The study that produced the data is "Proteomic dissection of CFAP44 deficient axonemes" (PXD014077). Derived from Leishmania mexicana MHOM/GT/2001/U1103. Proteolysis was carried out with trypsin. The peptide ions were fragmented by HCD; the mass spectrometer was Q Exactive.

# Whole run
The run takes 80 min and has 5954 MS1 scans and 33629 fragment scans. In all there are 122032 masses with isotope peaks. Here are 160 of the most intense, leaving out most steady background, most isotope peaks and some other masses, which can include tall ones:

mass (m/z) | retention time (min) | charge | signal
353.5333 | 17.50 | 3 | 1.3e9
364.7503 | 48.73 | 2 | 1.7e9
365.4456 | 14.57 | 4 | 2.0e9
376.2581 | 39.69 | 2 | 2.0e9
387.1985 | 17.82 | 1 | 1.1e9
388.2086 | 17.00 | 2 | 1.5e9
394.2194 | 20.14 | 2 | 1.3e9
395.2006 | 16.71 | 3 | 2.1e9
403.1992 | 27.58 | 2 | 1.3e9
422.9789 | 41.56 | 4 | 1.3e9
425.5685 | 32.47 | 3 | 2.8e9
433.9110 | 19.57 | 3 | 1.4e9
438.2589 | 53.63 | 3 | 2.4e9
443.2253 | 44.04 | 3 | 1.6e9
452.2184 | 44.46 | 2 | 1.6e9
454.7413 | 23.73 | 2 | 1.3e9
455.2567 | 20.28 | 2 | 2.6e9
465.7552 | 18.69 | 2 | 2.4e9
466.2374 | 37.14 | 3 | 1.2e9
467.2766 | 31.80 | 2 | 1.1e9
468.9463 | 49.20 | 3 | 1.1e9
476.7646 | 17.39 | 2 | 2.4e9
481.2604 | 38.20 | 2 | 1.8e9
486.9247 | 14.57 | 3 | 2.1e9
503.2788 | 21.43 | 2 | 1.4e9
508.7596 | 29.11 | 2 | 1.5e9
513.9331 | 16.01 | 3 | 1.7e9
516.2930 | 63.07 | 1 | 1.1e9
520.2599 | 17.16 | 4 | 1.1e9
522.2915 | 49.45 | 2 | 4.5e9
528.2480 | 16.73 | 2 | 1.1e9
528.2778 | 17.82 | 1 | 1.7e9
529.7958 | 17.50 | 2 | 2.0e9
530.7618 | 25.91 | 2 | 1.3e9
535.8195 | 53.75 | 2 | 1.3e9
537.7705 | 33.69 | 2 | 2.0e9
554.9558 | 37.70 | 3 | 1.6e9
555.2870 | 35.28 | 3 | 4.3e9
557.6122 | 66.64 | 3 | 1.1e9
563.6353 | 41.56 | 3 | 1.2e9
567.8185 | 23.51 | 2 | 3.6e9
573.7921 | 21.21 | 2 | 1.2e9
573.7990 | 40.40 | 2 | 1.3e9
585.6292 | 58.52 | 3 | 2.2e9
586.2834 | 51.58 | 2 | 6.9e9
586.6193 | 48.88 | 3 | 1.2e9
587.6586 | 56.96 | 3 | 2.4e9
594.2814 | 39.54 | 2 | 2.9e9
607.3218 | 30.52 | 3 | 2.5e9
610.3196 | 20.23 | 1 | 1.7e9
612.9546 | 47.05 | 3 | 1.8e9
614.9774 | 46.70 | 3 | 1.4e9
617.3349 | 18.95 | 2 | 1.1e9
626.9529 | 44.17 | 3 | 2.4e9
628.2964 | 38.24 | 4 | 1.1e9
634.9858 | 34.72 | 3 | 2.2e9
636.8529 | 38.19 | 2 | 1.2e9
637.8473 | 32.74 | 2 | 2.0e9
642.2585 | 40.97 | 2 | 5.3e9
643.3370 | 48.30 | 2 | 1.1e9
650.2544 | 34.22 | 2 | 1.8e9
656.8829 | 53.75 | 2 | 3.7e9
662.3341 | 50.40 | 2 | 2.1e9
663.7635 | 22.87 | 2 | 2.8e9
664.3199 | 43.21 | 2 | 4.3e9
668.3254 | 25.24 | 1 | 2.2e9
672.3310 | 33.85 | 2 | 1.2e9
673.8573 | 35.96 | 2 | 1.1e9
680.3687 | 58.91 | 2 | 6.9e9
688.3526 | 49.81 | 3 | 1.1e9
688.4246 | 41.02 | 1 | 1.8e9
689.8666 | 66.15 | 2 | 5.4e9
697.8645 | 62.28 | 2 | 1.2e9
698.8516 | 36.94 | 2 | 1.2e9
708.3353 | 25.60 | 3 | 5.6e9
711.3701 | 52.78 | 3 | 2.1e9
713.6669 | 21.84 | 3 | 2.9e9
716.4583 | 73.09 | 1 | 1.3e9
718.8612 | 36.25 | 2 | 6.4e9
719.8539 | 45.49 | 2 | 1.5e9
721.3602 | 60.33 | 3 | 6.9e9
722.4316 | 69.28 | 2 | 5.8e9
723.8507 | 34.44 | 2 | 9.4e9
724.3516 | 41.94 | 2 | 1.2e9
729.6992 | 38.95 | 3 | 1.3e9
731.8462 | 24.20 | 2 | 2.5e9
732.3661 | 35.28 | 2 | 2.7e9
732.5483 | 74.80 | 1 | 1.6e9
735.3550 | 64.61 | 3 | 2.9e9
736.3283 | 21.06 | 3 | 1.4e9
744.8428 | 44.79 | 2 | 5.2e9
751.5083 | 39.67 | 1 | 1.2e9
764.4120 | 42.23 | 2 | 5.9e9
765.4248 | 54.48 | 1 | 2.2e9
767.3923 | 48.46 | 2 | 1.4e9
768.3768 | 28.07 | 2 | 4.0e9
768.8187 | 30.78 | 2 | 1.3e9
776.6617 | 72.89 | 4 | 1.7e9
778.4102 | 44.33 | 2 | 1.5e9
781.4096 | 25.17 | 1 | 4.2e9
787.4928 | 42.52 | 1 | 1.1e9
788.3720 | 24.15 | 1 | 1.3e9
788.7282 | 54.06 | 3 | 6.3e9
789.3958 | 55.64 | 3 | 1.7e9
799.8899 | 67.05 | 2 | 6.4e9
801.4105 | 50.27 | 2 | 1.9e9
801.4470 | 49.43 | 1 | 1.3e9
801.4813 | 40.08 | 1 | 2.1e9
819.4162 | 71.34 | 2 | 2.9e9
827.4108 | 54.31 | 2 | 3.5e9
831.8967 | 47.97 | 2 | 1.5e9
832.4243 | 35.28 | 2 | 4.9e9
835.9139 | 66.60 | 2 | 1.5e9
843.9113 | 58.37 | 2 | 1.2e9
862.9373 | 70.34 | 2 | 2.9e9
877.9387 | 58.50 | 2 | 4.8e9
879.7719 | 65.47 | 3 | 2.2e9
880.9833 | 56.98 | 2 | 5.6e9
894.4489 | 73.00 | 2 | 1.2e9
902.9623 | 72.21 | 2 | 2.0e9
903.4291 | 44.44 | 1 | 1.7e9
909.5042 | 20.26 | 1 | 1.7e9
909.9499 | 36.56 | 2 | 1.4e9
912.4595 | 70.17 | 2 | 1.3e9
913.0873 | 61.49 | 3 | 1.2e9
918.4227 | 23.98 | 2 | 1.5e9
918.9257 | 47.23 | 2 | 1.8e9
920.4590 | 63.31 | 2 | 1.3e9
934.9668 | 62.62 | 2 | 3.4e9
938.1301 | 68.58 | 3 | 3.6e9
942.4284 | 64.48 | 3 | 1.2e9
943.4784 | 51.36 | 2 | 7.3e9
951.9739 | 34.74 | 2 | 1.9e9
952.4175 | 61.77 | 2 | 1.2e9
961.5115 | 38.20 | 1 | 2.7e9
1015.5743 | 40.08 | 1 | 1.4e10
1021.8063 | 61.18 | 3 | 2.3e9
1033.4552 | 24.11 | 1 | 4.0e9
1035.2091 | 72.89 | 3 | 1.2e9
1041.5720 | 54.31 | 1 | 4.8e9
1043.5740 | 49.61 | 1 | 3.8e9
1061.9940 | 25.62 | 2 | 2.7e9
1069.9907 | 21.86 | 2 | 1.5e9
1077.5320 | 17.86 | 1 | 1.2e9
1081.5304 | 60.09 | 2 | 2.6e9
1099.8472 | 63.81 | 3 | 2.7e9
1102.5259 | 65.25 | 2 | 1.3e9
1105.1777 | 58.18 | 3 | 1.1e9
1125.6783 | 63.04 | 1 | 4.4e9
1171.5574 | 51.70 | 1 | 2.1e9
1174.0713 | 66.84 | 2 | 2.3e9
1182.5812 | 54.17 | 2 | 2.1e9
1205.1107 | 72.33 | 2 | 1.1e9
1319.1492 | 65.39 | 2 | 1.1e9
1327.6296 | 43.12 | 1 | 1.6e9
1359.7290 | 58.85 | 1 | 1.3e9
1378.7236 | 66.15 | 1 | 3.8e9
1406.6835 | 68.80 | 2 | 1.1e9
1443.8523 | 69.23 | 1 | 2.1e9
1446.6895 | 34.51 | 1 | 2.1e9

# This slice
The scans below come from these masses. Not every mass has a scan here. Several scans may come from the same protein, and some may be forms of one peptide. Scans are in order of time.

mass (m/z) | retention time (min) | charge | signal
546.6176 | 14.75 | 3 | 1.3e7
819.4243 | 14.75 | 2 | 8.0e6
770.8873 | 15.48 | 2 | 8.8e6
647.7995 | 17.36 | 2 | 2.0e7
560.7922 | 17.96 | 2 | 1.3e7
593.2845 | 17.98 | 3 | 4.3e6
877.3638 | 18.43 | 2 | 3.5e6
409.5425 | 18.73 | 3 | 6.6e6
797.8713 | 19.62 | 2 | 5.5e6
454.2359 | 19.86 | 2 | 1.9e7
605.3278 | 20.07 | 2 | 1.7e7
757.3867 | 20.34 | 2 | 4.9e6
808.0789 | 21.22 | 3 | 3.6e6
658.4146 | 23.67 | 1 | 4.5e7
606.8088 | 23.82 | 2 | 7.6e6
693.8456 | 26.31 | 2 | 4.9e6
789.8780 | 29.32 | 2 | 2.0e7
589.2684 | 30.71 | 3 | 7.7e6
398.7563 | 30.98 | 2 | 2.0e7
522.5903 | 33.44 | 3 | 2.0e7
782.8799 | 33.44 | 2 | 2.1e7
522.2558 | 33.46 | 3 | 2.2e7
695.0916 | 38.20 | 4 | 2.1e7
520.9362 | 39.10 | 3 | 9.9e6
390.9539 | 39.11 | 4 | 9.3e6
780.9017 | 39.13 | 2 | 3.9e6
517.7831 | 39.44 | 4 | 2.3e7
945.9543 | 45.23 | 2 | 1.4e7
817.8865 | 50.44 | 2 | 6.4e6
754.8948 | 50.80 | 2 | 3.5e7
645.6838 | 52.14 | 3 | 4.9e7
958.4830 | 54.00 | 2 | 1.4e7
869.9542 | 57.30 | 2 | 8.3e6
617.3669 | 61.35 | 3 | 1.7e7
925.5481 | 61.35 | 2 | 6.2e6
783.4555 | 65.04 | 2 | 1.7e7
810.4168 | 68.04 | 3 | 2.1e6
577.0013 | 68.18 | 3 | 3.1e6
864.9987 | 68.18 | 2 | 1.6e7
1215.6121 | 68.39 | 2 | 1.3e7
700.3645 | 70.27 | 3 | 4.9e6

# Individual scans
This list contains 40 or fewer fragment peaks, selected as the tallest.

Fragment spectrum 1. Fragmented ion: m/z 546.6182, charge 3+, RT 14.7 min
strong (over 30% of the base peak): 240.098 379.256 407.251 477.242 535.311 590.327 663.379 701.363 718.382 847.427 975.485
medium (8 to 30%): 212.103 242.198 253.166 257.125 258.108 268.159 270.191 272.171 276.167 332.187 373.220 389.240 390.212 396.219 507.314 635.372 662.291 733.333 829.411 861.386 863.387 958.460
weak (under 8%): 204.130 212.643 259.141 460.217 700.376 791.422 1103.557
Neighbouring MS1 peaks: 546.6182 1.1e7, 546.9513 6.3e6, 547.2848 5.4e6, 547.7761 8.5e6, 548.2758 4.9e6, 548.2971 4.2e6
Leading candidate: RLHQQQEQLSNTR, probability 99%
From: DUF4200 domain-containing protein (LMXM_31_1980, E9B2X8)
Annotated peaks: b3^2 = 204.13; int QE-H2O = 240.10; a2 = 242.20; b2-NH3 = 253.17; int QQ = 257.13; int QE = 258.11; y2-NH3 = 259.14; b4^2 = 268.16; b2 = 270.19; y2 = 276.17; b5^2 = 332.19; a3 = 379.26; b3-H2O = 389.24; y3 = 390.21; b6^2 = 396.22; b3 = 407.25; y4-NH3 = 460.22; y4 = 477.24; a4 = 507.31; b4 = 535.31; y5 = 590.33; a5 = 635.37; b5 = 663.38; y6-H2O = 700.38; y6-NH3 = 701.36; y6 = 718.38; b6 = 791.42; y7-H2O = 829.41; y7 = 847.43; y8-NH3 = 958.46; y8 = 975.49; y9 = 1103.56

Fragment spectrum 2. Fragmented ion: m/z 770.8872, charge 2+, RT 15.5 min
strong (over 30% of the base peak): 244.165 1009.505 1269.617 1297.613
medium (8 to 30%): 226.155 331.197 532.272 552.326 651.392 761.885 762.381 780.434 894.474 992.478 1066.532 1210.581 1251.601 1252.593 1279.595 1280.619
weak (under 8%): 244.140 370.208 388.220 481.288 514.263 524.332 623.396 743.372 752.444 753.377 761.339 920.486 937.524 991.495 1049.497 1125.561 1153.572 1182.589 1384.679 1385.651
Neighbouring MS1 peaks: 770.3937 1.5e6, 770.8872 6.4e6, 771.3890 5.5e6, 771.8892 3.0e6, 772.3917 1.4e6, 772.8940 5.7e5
Leading candidate: RPVQAVENDGSGSPK, probability 99%
From: Uncharacterized protein (LMXM_31_0140, E9B2D4)
Annotated peaks: y2-H2O = 226.16; y2 = 244.17; y3 = 331.20; y4-H2O = 370.21; y4 = 388.22; b4 = 481.29; y6-H2O = 514.26; a5 = 524.33; y6 = 532.27; b5 = 552.33; a6 = 623.40; b6 = 651.39; a7 = 752.44; y8 = 761.34; precursor-H2O^2 = 761.89; precursor-NH3^2 = 762.38; b7 = 780.43; b8 = 894.47; b9-H2O = 991.50; b9-NH3 = 992.48; b9 = 1009.51; b10-NH3 = 1049.50; b10 = 1066.53; a11 = 1125.56; b11 = 1153.57; a12 = 1182.59; b12 = 1210.58; y13-H2O = 1269.62; b13-H2O = 1279.60; b13 = 1297.61; y14 = 1384.68

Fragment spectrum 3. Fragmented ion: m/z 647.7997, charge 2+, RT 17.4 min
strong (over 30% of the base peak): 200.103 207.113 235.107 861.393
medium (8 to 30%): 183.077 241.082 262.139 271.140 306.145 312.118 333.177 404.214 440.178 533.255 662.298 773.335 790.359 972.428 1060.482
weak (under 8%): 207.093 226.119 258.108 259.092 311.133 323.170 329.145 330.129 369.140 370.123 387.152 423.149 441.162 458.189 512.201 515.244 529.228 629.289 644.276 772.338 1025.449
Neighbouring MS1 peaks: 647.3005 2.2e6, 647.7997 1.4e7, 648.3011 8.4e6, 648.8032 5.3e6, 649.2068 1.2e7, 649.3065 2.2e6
Leading candidate: AYAQAQEEAADK, probability 99%
From: Proteasome regulatory ATPase subunit 5 (LMXM_22_0620, E9AVP4)
Annotated peaks: int AQ = 200.10; a2 = 207.11; b2 = 235.11; int EE-H2O = 241.08; int QE = 258.11; int EE = 259.09; y2 = 262.14; int AQA = 271.14; b3 = 306.15; int AQE-H2O = 311.13; int EEA-H2O = 312.12; int AQE = 329.15; int EEA = 330.13; y3 = 333.18; int QEE-H2O = 369.14; int QEE = 387.15; y4 = 404.21; int AQEE = 458.19; y5-H2O = 515.24; y5 = 533.26; y6 = 662.30; y7-H2O = 772.34; y7-NH3 = 773.34; y7 = 790.36; y8 = 861.39; y9-NH3 = 972.43; y10 = 1060.48

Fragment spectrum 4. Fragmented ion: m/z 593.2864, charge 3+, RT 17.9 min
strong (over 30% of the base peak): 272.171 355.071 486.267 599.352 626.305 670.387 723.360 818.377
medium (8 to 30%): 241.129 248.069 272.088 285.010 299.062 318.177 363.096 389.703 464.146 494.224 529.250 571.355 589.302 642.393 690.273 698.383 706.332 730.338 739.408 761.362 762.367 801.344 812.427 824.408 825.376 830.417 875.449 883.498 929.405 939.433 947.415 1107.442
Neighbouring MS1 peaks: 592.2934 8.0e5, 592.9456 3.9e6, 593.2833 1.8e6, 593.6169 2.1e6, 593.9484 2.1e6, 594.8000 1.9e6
Leading candidate: TRVELAC(cam)EGGDRDGGGK selected as M+1, probability 99%
From: Kinesin-like protein (LMXM_22_0560, E9AVN8)
Annotated peaks: b2-NH3 = 241.13; y4 = 318.18; b4 = 486.27; a5 = 571.36; y6 = 589.30; b5 = 599.35; a6 = 642.39; b6 = 670.39; b13^2 = 730.34; y8 = 761.36; y8 iso1 = 762.37; y9-NH3 = 801.34; y9 = 818.38; b7 = 830.42; y10-H2O = 929.41; y10 = 947.42; y11 = 1107.44

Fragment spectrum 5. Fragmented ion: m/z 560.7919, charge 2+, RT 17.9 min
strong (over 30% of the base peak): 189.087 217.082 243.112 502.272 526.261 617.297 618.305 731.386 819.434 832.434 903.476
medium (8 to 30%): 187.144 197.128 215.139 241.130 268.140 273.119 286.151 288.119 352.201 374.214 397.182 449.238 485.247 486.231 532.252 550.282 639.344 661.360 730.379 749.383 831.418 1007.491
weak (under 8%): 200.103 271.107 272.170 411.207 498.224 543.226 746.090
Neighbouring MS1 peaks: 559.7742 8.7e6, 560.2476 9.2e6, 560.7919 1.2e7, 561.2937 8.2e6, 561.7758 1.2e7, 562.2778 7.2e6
Leading candidate: not identified
Seems to contain ions of: SEATLDQAQR, charge 2, m/z 559.78; its peaks: b2 = 217.08; b3 = 288.12; y3 = 374.21; y4 = 502.27; y5 = 617.30; y6 = 730.38

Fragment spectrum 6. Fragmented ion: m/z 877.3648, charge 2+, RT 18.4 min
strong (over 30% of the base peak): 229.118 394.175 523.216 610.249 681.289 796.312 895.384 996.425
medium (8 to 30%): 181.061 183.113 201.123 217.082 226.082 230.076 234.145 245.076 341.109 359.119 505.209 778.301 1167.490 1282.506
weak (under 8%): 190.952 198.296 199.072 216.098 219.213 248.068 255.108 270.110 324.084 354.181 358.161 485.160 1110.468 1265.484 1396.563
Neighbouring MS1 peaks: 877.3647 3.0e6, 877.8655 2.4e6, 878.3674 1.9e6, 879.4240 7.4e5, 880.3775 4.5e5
Leading candidate: IDENDGNTVDASEC(cam)SK, probability 99%
From: Uncharacterized protein (LMXM_36_1170, E9ASN7)
Annotated peaks: int SE-H2O = 199.07; a2 = 201.12; int NT = 216.10; int SE = 217.08; b2 = 229.12; int ND = 230.08; y2 = 234.15; int DE = 245.08; int C(cam)S = 248.07; int DEN-H2O = 341.11; b3 = 358.16; int DEN = 359.12; y3 = 394.18; y4-H2O = 505.21; y4 = 523.22; y5 = 610.25; y6 = 681.29; y7-H2O = 778.30; y7 = 796.31; y8 = 895.38; y9 = 996.43; y10 = 1110.47; y11 = 1167.49; y12-NH3 = 1265.48; y12 = 1282.51; y13 = 1396.56

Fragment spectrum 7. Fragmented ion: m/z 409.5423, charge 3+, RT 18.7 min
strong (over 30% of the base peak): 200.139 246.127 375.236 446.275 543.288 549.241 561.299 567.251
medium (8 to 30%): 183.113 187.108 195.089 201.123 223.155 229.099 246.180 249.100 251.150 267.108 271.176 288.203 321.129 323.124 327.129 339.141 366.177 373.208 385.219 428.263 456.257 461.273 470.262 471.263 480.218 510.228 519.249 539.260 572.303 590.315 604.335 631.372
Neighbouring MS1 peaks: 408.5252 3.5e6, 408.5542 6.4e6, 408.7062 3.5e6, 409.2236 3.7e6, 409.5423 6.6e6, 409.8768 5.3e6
Leading candidate: VEHGGSVDASIR, probability 99%
From: Uncharacterized protein (LMXM_31_0140, E9B2D4)
Annotated peaks: int SV = 187.11; int HG = 195.09; a2 = 201.12; int EH-H2O = 249.10; int EH = 267.11; y2-NH3 = 271.18; y2 = 288.20; int HGGS = 339.14; b3 = 366.18; y3 = 375.24; y4-H2O = 428.26; y4 = 446.28; b5 = 480.22; a6 = 539.26; y5-H2O = 543.29; b6-H2O = 549.24; y5 = 561.30; b6 = 567.25
Probable co-eluting peptide: RVEAPEAPPEK, charge 3, m/z 408.22; its peaks: y3 = 373.21; b3 = 385.22; b4 = 456.26; y4 = 470.26

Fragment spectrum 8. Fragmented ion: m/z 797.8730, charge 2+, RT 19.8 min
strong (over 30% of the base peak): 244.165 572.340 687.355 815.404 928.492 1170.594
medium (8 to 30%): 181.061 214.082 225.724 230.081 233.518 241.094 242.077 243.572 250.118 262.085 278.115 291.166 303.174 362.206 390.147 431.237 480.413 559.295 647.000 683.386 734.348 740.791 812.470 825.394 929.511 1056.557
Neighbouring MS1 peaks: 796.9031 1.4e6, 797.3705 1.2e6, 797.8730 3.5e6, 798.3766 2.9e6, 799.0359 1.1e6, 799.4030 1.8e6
Leading candidate: NYM(ox)NQIQQQQQR, probability 99%
From: J domain-containing protein (LMXM_34_4630, E9B6Z2)
Annotated peaks: a2 = 250.12; int M(ox)N = 262.09; b2 = 278.12; y2 = 303.17; int M(ox)NQ = 390.15; y3 = 431.24; y4 = 559.30; y5 = 687.36; y6 = 815.40; y7 = 928.49; y8 = 1056.56; y9 = 1170.59

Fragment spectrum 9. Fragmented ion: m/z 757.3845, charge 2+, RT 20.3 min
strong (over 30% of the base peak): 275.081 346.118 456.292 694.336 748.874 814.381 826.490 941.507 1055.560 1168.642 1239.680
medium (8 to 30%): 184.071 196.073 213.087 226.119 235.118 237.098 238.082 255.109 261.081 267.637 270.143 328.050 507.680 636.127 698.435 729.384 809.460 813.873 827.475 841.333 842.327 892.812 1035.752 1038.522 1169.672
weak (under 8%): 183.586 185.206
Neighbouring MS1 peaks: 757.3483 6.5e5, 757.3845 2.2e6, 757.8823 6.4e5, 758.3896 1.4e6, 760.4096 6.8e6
Leading candidate: NC(cam)AINDQNKPAIR, probability 99%
From: Uncharacterized protein (LMXM_31_0140, E9B2D4)
Annotated peaks: b2 = 275.08; b3 = 346.12; y4 = 456.29; y6 = 698.44; precursor-NH3^2 = 748.87; y7-NH3 = 809.46; y7 = 826.49; y8 = 941.51; y9 = 1055.56; y10 = 1168.64; y11 = 1239.68

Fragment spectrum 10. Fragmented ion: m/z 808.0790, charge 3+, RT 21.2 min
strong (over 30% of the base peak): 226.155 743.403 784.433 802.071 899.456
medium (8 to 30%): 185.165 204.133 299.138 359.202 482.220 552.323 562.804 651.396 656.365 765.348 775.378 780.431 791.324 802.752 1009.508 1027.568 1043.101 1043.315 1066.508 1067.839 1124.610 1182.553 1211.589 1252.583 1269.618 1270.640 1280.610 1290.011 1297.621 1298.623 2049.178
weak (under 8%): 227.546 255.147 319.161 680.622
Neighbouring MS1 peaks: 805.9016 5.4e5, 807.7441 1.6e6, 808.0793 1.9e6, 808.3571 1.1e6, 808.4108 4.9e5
Leading candidate: RPVQAVENDGSGSPKN(deam)GAPTVSPR selected as M+1, probability 90%
From: Uncharacterized protein (LMXM_31_0140, E9B2D4)
Annotated peaks: int PK = 226.16; y2-NH3 = 255.15; y3 = 359.20; b5 = 552.32; y11^2 = 562.80; b6 = 651.40; y6 = 656.37; b7 = 780.43; y8 = 784.43; precursor-NH3^3 = 802.07; y9 = 899.46; b9 = 1009.51; y10 = 1027.57; b10 = 1066.51; y11 = 1124.61; a13 = 1269.62; b13-NH3 = 1280.61; b13 = 1297.62; b13 iso1 = 1298.62

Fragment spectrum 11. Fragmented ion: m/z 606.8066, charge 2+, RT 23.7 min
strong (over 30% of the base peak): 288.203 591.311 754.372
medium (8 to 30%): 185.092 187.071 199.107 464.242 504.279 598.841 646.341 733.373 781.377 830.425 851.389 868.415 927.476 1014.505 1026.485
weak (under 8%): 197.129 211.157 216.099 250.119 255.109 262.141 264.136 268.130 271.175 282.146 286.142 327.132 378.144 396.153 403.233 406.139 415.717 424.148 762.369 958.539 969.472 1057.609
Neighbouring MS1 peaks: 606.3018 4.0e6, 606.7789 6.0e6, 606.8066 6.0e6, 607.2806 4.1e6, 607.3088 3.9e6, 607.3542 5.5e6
Leading candidate: TPSPPSPSTVDK, probability 99%
From: Uncharacterized protein (LMXM_31_0140, E9B2D4)
Annotated peaks: b2 = 199.11; y2 = 262.14; int PSP-H2O = 264.14; b3-H2O = 268.13; int PSP = 282.15; b3 = 286.14; y8^2 = 415.72; y9^2 = 464.24; y6 = 646.34; y7 = 733.37; y8 = 830.43; y9 = 927.48; y10 = 1014.51
Probable co-eluting peptide: GEGTNYSTDIR, charge 2, m/z 606.78; its peaks: b2 = 187.07; y2 = 288.20; y3 = 403.23; y4 = 504.28; y5 = 591.31; y6 = 754.37; y7 = 868.42; y9 = 1026.49

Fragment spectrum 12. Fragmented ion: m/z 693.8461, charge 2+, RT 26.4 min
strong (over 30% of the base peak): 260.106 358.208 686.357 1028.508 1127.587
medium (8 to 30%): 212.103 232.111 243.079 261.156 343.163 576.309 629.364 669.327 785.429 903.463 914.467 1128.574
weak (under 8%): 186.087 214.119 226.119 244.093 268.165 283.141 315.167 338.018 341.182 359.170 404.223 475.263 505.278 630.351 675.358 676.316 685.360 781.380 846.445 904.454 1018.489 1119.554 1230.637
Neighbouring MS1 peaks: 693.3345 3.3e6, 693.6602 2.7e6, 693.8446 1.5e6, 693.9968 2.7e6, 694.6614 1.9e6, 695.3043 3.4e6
Leading candidate: VC(cam)VNEVPNAQTR, probability 99%
From: Kinesin-like protein (LMXM_22_0560, E9AVN8)
Annotated peaks: int NA = 186.09; int PN = 212.10; int VN = 214.12; a2 = 232.11; int NE = 244.09; b2 = 260.11; int PNA = 283.14; int VNE = 343.16; b3 = 359.17; y3 = 404.22; y4 = 475.26; y6-NH3 = 669.33; y6 = 686.36; y7 = 785.43; y8 = 914.47; y9 = 1028.51; y10 = 1127.59

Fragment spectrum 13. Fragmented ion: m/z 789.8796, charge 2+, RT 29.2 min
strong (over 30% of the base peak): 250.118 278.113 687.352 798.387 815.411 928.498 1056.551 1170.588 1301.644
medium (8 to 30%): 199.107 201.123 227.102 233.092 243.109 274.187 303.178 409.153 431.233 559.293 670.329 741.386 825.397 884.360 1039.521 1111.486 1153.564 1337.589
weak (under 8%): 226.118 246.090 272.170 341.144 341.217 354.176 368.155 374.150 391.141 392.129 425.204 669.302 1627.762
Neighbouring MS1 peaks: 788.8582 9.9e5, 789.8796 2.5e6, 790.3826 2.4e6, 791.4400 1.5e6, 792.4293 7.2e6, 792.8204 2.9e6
Relative to scan 8, the neutral mass is about 15.99 Da lighter. Shared peaks include that scan's y2, y3, y4, y5, y6, y7, y8 and y9.
Leading candidate: NYMNQIQQQQQR, probability 99%
From: J domain-containing protein (LMXM_34_4630, E9B6Z2)
Annotated peaks: int NQ = 243.11; int MN = 246.09; a2 = 250.12; b2 = 278.11; y2 = 303.18; int MNQ = 374.15; b3-H2O = 391.14; b3-NH3 = 392.13; b3 = 409.15; y3 = 431.23; y4 = 559.29; y5-NH3 = 670.33; y5 = 687.35; y6-NH3 = 798.39; y6 = 815.41; y7 = 928.50; y8-NH3 = 1039.52; y8 = 1056.55; y9-NH3 = 1153.56; y9 = 1170.59; y10 = 1301.64

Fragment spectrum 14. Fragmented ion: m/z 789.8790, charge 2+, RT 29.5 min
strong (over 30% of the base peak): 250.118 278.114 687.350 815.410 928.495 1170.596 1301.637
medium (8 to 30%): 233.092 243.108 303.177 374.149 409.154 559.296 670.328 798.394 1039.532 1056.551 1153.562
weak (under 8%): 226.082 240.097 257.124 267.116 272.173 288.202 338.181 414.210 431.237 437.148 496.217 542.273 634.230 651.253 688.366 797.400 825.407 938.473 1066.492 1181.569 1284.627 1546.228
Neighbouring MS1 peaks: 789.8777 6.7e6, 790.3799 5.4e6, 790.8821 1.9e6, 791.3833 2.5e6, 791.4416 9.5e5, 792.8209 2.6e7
Same precursor as scan 13 and at about the same time. Shared peaks include scan 13's y3, y4, y5, y6, y7, y8, y9 and y10.
Leading candidate: NYMNQIQQQQQR, probability 99%
From: J domain-containing protein (LMXM_34_4630, E9B6Z2)
Annotated peaks: int NQ = 243.11; a2 = 250.12; int QQ = 257.12; b2 = 278.11; y2 = 303.18; int MNQ = 374.15; b3 = 409.15; y3-NH3 = 414.21; y3 = 431.24; y4-NH3 = 542.27; y4 = 559.30; b5-NH3 = 634.23; b5 = 651.25; y5-NH3 = 670.33; y5 = 687.35; y6 = 815.41; y7 = 928.50; y8-NH3 = 1039.53; y8 = 1056.55; y9-NH3 = 1153.56; y9 = 1170.60; y10 = 1301.64

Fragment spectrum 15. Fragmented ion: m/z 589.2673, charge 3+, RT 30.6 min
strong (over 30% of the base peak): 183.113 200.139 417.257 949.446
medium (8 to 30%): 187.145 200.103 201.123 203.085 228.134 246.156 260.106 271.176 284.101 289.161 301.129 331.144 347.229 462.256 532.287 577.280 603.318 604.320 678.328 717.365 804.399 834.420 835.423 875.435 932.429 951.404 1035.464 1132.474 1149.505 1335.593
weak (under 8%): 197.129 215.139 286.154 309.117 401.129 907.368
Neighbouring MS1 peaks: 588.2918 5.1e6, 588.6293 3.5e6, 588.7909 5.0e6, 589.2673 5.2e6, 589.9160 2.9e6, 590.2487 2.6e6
Leading candidate: MAGAVWNC(cam)ASNADNRK selected as M+1, probability 99%
From: Uncharacterized protein (LMXM_31_0140, E9B2D4)
Annotated peaks: int AGA = 200.10; b2 = 203.09; int GAV = 228.13; b3 = 260.11; b4 = 331.14; y3 = 417.26; y4 = 532.29; y5 = 603.32; y5 iso1 = 604.32; y6 = 717.37; y7 = 804.40; y8 = 875.44; y9 = 1035.46; y10-NH3 = 1132.47; y10 = 1149.51; y11 = 1335.59

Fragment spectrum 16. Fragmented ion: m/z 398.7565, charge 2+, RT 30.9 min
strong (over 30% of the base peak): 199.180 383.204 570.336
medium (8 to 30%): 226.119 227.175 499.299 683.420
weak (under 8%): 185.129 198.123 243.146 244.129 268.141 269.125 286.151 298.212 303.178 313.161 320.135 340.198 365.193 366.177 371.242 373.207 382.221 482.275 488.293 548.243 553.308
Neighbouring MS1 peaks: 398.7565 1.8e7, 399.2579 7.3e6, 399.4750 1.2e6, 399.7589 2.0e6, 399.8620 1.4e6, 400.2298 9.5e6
Leading candidate: LIAVPQR, probability 99%
From: J domain-containing protein (LMXM_34_4630, E9B6Z2)
Annotated peaks: int IA = 185.13; int PQ-CO = 198.12; a2 = 199.18; int PQ = 226.12; b2 = 227.18; y2-NH3 = 286.15; b3 = 298.21; y2 = 303.18; y3-H2O = 382.22; y3-NH3 = 383.20; y4-NH3 = 482.28; y4 = 499.30; y5-NH3 = 553.31; y5 = 570.34; y6 = 683.42

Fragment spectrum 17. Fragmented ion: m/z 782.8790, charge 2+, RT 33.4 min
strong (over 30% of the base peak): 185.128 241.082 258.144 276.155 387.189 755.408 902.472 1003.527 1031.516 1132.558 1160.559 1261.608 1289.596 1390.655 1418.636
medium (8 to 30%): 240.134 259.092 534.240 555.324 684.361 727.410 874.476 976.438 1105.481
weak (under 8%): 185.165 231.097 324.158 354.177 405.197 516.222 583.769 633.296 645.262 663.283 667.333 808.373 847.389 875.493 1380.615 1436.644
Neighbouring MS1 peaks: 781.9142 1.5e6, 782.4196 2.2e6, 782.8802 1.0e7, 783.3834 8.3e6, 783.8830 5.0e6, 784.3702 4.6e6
Leading candidate: ALVDREAFEEEEK, probability 99%
From: J domain-containing protein (LMXM_34_4630, E9B6Z2)
Annotated peaks: b2 = 185.13; int EE-CO = 231.10; int EE-H2O = 241.08; y2-H2O = 258.14; int EE = 259.09; y2 = 276.16; y3-H2O = 387.19; y3 = 405.20; y4 = 534.24; b5 = 555.32; y9^2 = 583.77; y5 = 663.28; b6-NH3 = 667.33; b6 = 684.36; a7 = 727.41; b7 = 755.41; a8 = 874.48; b8 = 902.47; b9 = 1031.52; a10 = 1132.56; b10 = 1160.56; a11 = 1261.61; b11 = 1289.60; y11 = 1380.62; a12 = 1390.66; b12 = 1418.64

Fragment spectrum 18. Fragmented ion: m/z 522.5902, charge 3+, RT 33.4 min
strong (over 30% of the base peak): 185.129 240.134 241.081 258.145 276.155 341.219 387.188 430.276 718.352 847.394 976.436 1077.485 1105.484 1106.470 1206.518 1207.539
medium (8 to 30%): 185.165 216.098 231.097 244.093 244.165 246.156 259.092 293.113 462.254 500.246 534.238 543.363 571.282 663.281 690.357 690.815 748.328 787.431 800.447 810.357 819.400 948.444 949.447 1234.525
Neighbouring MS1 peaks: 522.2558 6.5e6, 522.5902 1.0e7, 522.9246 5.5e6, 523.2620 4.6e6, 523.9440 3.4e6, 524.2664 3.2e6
Leading candidate: ALVDREAFEEEEK selected as M+1, probability 90%
From: J domain-containing protein (LMXM_34_4630, E9B6Z2)
Annotated peaks: b2 = 185.13; y2-H2O = 258.15; y2 = 276.16; y3-H2O = 387.19; int VDRE = 500.25; y4 = 534.24; y5 = 663.28; y11^2 = 690.82; y6 = 810.36

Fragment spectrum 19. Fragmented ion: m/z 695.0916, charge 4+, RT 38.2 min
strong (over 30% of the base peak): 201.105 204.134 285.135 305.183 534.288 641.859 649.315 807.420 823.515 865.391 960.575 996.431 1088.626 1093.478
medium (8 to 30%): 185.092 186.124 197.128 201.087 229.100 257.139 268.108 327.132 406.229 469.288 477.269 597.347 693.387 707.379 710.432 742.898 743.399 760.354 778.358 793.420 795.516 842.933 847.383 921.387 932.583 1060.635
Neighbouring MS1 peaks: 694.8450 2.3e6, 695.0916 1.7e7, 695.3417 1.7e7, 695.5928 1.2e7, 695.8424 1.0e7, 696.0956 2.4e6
Leading candidate: unidentified

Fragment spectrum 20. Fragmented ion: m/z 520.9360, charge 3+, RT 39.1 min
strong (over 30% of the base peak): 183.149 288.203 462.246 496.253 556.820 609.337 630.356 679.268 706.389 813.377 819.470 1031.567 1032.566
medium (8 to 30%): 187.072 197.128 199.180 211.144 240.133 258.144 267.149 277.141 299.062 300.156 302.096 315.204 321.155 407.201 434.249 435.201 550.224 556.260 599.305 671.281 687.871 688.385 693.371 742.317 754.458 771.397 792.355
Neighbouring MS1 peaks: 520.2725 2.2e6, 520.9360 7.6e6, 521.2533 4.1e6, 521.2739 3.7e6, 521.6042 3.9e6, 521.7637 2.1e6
Leading candidate: ADDFHRIPLSAYR, probability 99%
From: J domain-containing protein (LMXM_34_4630, E9B6Z2)
Annotated peaks: b2 = 187.07; b3 = 302.10; y2-NH3 = 321.16; y4 = 496.25; int DFHR = 556.26; y9^2 = 556.82; y5 = 609.34; y10^2 = 630.36; y11^2 = 687.87; y6-H2O = 688.39; y6 = 706.39; y7 = 819.47

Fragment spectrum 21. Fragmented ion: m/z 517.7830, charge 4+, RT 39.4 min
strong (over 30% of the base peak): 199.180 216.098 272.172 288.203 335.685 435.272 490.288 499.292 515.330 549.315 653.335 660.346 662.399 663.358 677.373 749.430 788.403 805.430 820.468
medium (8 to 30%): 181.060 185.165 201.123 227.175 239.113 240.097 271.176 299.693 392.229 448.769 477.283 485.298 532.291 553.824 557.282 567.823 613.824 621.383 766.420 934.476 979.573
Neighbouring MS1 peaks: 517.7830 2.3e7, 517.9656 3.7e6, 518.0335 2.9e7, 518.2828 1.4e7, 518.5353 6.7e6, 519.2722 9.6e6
Leading candidate: LRREDLLTHEQQNFLR, probability 99%
From: NERD domain-containing protein (LMXM_36_5610, E9ATZ5)
Annotated peaks: int LL-CO = 199.18; int LL = 227.18; int TH = 239.11; y2-NH3 = 271.18; y2 = 288.20; b5^2 = 335.69; b6^2 = 392.23; y3 = 435.27; b7^2 = 448.77; b8-H2O^2 = 490.29; b8^2 = 499.29; y4-NH3 = 532.29; y4 = 549.32; int RRED = 557.28; b9^2 = 567.82; b5-NH3 = 653.34; y5-NH3 = 660.35; y5 = 677.37; b6-NH3 = 766.42; y6-NH3 = 788.40; y6 = 805.43; y7 = 934.48; b8-H2O = 979.57

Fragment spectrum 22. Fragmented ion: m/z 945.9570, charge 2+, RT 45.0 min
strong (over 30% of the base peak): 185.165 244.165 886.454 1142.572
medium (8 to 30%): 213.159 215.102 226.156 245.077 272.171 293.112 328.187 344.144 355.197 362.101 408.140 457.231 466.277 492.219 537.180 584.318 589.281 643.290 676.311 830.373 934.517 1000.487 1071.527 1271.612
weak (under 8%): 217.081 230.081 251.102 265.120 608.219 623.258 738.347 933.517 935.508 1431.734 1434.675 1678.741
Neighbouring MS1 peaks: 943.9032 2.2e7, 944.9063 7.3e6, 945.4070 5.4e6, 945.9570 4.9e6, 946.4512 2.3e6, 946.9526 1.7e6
Leading candidate: IVDEYEAANPLSSEEPK, probability 99%
From: J domain-containing protein (LMXM_34_4630, E9B6Z2)
Annotated peaks: a2 = 185.17; b2 = 213.16; int VD = 215.10; int SE = 217.08; y2-H2O = 226.16; y2 = 244.17; int DE = 245.08; int EY-CO = 265.12; int EY = 293.11; b3 = 328.19; int VDE = 344.14; y3-H2O = 355.20; int DEY = 408.14; b4 = 457.23; int DEYE = 537.18; y5 = 589.28; int PLSSEE = 643.29; y6 = 676.31; y8 = 886.45; y9 = 1000.49; y10 = 1071.53; y11 = 1142.57; y12 = 1271.61; y13 = 1434.68; y15 = 1678.74

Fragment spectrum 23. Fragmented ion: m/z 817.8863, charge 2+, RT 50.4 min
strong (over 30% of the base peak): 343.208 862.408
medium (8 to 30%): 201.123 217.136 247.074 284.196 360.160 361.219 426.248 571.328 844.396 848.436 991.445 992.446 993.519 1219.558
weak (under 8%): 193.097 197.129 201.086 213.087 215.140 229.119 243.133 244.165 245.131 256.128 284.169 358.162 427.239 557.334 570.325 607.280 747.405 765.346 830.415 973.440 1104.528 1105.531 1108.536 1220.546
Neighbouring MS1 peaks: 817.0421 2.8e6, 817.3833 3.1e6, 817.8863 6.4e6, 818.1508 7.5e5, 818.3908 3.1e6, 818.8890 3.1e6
Leading candidate: not identified

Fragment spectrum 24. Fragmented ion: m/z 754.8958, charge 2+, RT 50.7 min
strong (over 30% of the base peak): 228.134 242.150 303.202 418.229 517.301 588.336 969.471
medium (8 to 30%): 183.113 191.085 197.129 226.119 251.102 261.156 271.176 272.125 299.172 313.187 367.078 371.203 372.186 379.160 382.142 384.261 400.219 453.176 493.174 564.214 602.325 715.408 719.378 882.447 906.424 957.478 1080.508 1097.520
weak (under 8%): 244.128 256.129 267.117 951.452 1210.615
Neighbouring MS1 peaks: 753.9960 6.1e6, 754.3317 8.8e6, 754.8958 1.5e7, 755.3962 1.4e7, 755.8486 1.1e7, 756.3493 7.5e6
Leading candidate: AVGALQSYMAVN(deam)GVK, probability 99%
From: J domain-containing protein (LMXM_34_4630, E9B6Z2)
Annotated peaks: b3 = 228.13; int LQ = 242.15; int SY = 251.10; a4 = 271.18; int VN(deam)G = 272.13; b4 = 299.17; y3 = 303.20; int ALQ = 313.19; int QSY = 379.16; int SYM = 382.14; y4-H2O = 400.22; y4 = 418.23; y5 = 517.30; y6 = 588.34; y7 = 719.38; y8 = 882.45; y9-H2O = 951.45; y9 = 969.47; y10-NH3 = 1080.51; y10 = 1097.52; y11 = 1210.62

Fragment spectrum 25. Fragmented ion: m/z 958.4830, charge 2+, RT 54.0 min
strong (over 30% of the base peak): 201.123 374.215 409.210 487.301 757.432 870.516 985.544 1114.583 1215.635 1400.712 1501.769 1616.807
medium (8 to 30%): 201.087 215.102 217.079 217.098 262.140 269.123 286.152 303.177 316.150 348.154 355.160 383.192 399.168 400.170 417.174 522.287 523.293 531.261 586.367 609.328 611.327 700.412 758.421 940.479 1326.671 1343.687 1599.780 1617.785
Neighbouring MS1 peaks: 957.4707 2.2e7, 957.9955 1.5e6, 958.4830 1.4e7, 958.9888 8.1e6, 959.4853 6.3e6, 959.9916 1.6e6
Leading candidate: SLVDTGQTEDLGNVLAQR, probability 90%
From: Uncharacterized protein (LMXM_31_0140, E9B2D4)
Annotated peaks: b2 = 201.12; int VD = 215.10; y2-NH3 = 286.15; y2 = 303.18; int VDT = 316.15; y3 = 374.22; y4 = 487.30; y5 = 586.37; y6 = 700.41; y7 = 757.43; y8 = 870.52; y9 = 985.54; y10 = 1114.58; y11 = 1215.64; y12-NH3 = 1326.67; y12 = 1343.69; y13 = 1400.71; y14 = 1501.77

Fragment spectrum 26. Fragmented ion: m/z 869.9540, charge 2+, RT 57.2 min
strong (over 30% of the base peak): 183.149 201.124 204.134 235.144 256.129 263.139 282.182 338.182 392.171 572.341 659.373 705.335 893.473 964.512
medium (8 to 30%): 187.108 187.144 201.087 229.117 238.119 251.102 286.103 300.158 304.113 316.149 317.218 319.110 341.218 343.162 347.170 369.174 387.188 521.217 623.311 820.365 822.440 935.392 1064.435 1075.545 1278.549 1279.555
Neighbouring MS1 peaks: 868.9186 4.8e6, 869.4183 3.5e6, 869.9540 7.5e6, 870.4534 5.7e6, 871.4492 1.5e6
Leading candidate: LSVEAFQAAYSPSAIGK, probability 99%
From: Uncharacterized protein (LMXM_31_0140, E9B2D4)
Annotated peaks: y2-NH3 = 187.11; b2 = 201.12; y2 = 204.13; int PSA-H2O = 238.12; int PSA = 256.13; b3-H2O = 282.18; int VEA = 300.16; int SVE = 316.15; y3 = 317.22; int SPSA = 343.16; int AFQ = 347.17; int SVEA = 387.19; y6 = 572.34; y7 = 659.37; y8 = 822.44; y9 = 893.47; y10 = 964.51; y11-NH3 = 1075.55

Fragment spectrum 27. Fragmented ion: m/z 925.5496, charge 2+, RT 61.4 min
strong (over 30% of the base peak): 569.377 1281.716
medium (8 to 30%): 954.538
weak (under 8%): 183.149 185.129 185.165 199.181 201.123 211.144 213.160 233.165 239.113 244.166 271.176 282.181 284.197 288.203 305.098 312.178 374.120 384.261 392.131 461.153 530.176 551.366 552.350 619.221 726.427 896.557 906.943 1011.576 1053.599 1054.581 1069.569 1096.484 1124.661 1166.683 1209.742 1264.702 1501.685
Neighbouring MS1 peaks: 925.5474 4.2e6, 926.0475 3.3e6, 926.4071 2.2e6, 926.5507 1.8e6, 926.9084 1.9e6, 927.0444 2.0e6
Leading candidate: VIAATNRIDVLDPALLR, probability 99%
From: Proteasome regulatory ATPase subunit 5 (LMXM_22_0620, E9AVP4)
Annotated peaks: int IA = 185.13; a2 = 185.17; b2 = 213.16; y2-NH3 = 271.18; int PAL = 282.18; b3 = 284.20; y2 = 288.20; y3-NH3 = 384.26; y5-NH3 = 552.35; y5 = 569.38; b7 = 726.43; y8 = 896.56; b9 = 954.54; y9 = 1011.58; b10 = 1053.60; y10 = 1124.66; b11 = 1166.68; b12 = 1281.72

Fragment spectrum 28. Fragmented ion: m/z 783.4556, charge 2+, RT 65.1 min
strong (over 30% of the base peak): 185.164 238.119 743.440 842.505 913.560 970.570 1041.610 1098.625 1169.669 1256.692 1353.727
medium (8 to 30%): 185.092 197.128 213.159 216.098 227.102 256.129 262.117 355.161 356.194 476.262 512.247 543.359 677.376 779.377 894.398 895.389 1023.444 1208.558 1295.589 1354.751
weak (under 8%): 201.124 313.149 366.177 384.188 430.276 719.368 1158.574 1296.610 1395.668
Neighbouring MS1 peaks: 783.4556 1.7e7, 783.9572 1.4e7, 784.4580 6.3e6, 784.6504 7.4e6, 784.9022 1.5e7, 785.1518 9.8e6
Leading candidate: VLPSAGAGAVAELAALR, probability 99%
From: Kinesin-like protein (LMXM_22_0560, E9AVN8)
Annotated peaks: int PS = 185.09; a2 = 185.16; b2 = 213.16; int SAG = 216.10; int PSA-H2O = 238.12; int PSA = 256.13; int PSAG = 313.15; int PSAGA = 384.19; y4 = 430.28; y5 = 543.36; y15^2 = 677.38; y7 = 743.44; y8 = 842.51; y9 = 913.56; y10 = 970.57; y11 = 1041.61; y12 = 1098.63; y13 = 1169.67; y14 = 1256.69; y15 = 1353.73

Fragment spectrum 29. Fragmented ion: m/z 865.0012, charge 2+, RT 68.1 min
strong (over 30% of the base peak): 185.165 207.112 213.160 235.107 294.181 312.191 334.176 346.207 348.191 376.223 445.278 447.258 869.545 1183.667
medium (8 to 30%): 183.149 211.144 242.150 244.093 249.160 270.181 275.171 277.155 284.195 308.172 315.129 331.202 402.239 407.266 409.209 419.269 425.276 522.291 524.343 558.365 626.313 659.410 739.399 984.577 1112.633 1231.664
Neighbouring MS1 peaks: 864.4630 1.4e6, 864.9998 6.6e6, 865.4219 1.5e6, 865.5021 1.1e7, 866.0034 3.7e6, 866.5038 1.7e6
Leading candidate: VLYAVAQDPLTIVAGAK, probability 99%
From: J domain-containing protein (LMXM_34_4630, E9B6Z2)
Annotated peaks: int PL-CO = 183.15; a2 = 185.17; int YA-CO = 207.11; int PL = 211.14; b2 = 213.16; int YA = 235.11; int AVA = 242.15; int QD = 244.09; int LY-CO = 249.16; y3 = 275.17; int LY = 277.16; int IVA = 284.20; int PLT-H2O = 294.18; int PLT = 312.19; int AQD = 315.13; int YAV = 334.18; y4 = 346.21; int LYA = 348.19; b3 = 376.22; a4 = 419.27; int PLTI = 425.28; y5 = 445.28; b4 = 447.26; int PLTIV = 524.34; y6 = 558.37; y7 = 659.41; y9 = 869.55; y10 = 984.58; y11 = 1112.63; y12 = 1183.67

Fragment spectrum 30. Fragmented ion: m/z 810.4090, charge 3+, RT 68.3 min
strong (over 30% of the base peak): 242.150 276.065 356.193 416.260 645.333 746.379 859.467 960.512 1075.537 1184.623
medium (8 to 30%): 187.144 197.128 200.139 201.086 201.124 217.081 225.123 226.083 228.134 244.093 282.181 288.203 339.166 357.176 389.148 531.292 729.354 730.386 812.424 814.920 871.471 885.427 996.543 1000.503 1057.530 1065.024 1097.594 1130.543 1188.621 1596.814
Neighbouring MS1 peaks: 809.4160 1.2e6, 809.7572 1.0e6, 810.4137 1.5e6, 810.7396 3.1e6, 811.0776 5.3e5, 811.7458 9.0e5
Leading candidate: LQNISEAELNELDTLTNDQLR, probability 99%
From: Proteasome regulatory ATPase subunit 5 (LMXM_22_0620, E9AVP4)
Annotated peaks: int NI-CO = 200.14; int EA = 201.09; int IS = 201.12; int SE = 217.08; b2-NH3 = 225.12; int NE-H2O = 226.08; int NI = 228.13; b2 = 242.15; int NE = 244.09; y2 = 288.20; b3-NH3 = 339.17; b3 = 356.19; int ELN = 357.18; y3 = 416.26; y4 = 531.29; y5 = 645.33; y6-NH3 = 729.35; y6 = 746.38; y7 = 859.47; b8 = 885.43; y8 = 960.51; y9-H2O = 1057.53; y9 = 1075.54; y10 = 1188.62

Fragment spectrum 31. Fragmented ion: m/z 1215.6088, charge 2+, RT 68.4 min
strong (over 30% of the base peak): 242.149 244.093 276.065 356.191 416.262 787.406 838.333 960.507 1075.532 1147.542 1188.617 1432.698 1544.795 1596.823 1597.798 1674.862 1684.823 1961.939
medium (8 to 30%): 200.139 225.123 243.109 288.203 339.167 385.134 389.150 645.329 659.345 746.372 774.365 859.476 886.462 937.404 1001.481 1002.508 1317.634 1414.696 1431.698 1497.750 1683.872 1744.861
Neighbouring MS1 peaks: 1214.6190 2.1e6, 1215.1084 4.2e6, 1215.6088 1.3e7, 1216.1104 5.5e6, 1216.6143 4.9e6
Leading candidate: LQNISEAELNELDTLTNDQLR selected as M+1, probability 98%
From: Proteasome regulatory ATPase subunit 5 (LMXM_22_0620, E9AVP4)
Annotated peaks: b2-NH3 = 225.12; b2 = 242.15; int QN = 243.11; int NE = 244.09; y2 = 288.20; b3-NH3 = 339.17; b3 = 356.19; y3 = 416.26; y5 = 645.33; y6 = 746.37; y8 = 960.51; y9 = 1075.53; y10 = 1188.62; y12-NH3 = 1414.70; y12 = 1431.70; y12 iso1 = 1432.70; y13 = 1544.80; y15 = 1744.86

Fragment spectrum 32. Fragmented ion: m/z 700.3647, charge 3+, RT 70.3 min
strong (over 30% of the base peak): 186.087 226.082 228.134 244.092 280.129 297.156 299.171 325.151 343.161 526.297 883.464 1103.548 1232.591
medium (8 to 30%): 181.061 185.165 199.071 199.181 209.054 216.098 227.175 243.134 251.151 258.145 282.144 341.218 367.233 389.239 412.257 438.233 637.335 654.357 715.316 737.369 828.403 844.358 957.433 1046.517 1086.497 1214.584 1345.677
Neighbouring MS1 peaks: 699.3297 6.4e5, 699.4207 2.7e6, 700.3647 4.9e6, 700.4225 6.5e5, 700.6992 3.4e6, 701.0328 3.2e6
Leading candidate: ENVLLNAIEGYTQQHLEK, probability 99%
From: Uncharacterized protein (LMXM_31_0140, E9B2D4)
Annotated peaks: int NA = 186.09; int LL-CO = 199.18; a2 = 216.10; b2-H2O = 226.08; int LL = 227.18; int LN = 228.13; int IE = 243.13; b2 = 244.09; int HL = 251.15; y2-H2O = 258.15; int LNA = 299.17; b3-H2O = 325.15; int LLN = 341.22; b3 = 343.16; y3 = 389.24; int LLNA = 412.26; b4-H2O = 438.23; y4 = 526.30; y5-NH3 = 637.34; y5 = 654.36; y7 = 883.46; y8 = 1046.52; y9 = 1103.55; y10-H2O = 1214.58; y10 = 1232.59; y11 = 1345.68

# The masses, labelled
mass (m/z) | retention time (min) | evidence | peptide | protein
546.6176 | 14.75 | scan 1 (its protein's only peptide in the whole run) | RLHQQQEQLSNTR | DUF4200 domain-containing protein (E9B2X8) (rests on one peptide)
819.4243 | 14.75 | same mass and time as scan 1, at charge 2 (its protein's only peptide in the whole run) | RLHQQQEQLSNTR | DUF4200 domain-containing protein (E9B2X8) (rests on one peptide)
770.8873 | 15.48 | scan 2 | RPVQAVENDGSGSPK | Uncharacterized protein (E9B2D4)
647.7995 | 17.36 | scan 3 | AYAQAQEEAADK | Proteasome regulatory ATPase subunit 5 (E9AVP4)
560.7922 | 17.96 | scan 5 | not assigned | -
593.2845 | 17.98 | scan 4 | TRVELAC(cam)EGGDRDGGGK selected as M+1 | Kinesin-like protein (E9AVN8)
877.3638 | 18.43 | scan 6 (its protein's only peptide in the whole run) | IDENDGNTVDASEC(cam)SK | Uncharacterized protein (E9ASN7) (rests on one peptide)
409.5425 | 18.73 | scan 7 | VEHGGSVDASIR | Uncharacterized protein (E9B2D4)
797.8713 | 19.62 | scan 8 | NYM(ox)NQIQQQQQR | J domain-containing protein (E9B6Z2)
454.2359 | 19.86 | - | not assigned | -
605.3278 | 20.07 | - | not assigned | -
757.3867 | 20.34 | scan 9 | NC(cam)AINDQNKPAIR | Uncharacterized protein (E9B2D4)
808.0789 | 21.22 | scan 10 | RPVQAVENDGSGSPKN(deam)GAPTVSPR selected as M+1 | Uncharacterized protein (E9B2D4)
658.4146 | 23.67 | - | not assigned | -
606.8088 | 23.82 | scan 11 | TPSPPSPSTVDK | Uncharacterized protein (E9B2D4)
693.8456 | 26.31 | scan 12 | VC(cam)VNEVPNAQTR | Kinesin-like protein (E9AVN8)
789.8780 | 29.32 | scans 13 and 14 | NYMNQIQQQQQR | J domain-containing protein (E9B6Z2)
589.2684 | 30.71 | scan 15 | MAGAVWNC(cam)ASNADNRK selected as M+1 | Uncharacterized protein (E9B2D4)
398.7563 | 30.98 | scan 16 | LIAVPQR | J domain-containing protein (E9B6Z2)
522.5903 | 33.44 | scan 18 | ALVDREAFEEEEK selected as M+1 | J domain-containing protein (E9B6Z2)
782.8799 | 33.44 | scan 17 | ALVDREAFEEEEK | J domain-containing protein (E9B6Z2)
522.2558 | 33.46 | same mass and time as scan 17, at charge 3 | ALVDREAFEEEEK | J domain-containing protein (E9B6Z2)
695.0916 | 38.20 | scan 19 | not assigned | -
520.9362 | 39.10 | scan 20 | ADDFHRIPLSAYR | J domain-containing protein (E9B6Z2)
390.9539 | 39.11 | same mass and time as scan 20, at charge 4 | ADDFHRIPLSAYR | J domain-containing protein (E9B6Z2)
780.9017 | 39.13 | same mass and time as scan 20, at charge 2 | ADDFHRIPLSAYR | J domain-containing protein (E9B6Z2)
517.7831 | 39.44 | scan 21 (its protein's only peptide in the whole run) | LRREDLLTHEQQNFLR | NERD domain-containing protein (E9ATZ5) (rests on one peptide)
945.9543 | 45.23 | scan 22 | IVDEYEAANPLSSEEPK | J domain-containing protein (E9B6Z2)
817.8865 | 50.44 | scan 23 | not assigned | -
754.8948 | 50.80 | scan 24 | AVGALQSYMAVN(deam)GVK | J domain-containing protein (E9B6Z2)
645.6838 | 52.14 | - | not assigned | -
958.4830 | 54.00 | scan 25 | SLVDTGQTEDLGNVLAQR | Uncharacterized protein (E9B2D4)
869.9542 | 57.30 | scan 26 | LSVEAFQAAYSPSAIGK | Uncharacterized protein (E9B2D4)
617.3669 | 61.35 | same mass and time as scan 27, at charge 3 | VIAATNRIDVLDPALLR | Proteasome regulatory ATPase subunit 5 (E9AVP4)
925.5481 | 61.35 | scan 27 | VIAATNRIDVLDPALLR | Proteasome regulatory ATPase subunit 5 (E9AVP4)
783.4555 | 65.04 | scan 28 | VLPSAGAGAVAELAALR | Kinesin-like protein (E9AVN8)
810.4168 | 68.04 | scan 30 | LQNISEAELNELDTLTNDQLR | Proteasome regulatory ATPase subunit 5 (E9AVP4)
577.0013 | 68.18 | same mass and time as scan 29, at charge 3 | VLYAVAQDPLTIVAGAK | J domain-containing protein (E9B6Z2)
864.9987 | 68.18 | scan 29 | VLYAVAQDPLTIVAGAK | J domain-containing protein (E9B6Z2)
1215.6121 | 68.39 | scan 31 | LQNISEAELNELDTLTNDQLR selected as M+1 | Proteasome regulatory ATPase subunit 5 (E9AVP4)
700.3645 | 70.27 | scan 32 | ENVLLNAIEGYTQQHLEK | Uncharacterized protein (E9B2D4)

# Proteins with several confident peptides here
- Scans 2, 7, 9, 10, 11, 15, 25, 26 and 32: 9 peptides of Uncharacterized protein (LMXM_31_0140, E9B2D4). These scans cover residues 35-52, 171-194, 216-233, 393-404, 472-487, 628-640, 668-679 and 743-759 of its 1042 residues.
- Scans 3, 27, 30 and 31: 3 peptides of Proteasome regulatory ATPase subunit 5 (LMXM_22_0620, E9AVP4). These scans cover residues 12-23, 26-46 and 333-349 of its 444 residues.
- Scans 4, 12 and 28: 3 peptides of Kinesin-like protein (LMXM_22_0560, E9AVN8). These scans cover residues 435-446 and 535-568 of its 890 residues.
- Scans 8, 13, 14, 16, 17, 18, 20, 22, 24 and 29: 7 peptides of J domain-containing protein (LMXM_34_4630, E9B6Z2). These scans cover residues 71-87, 184-196, 336-380, 443-449 and 471-482 of its 492 residues.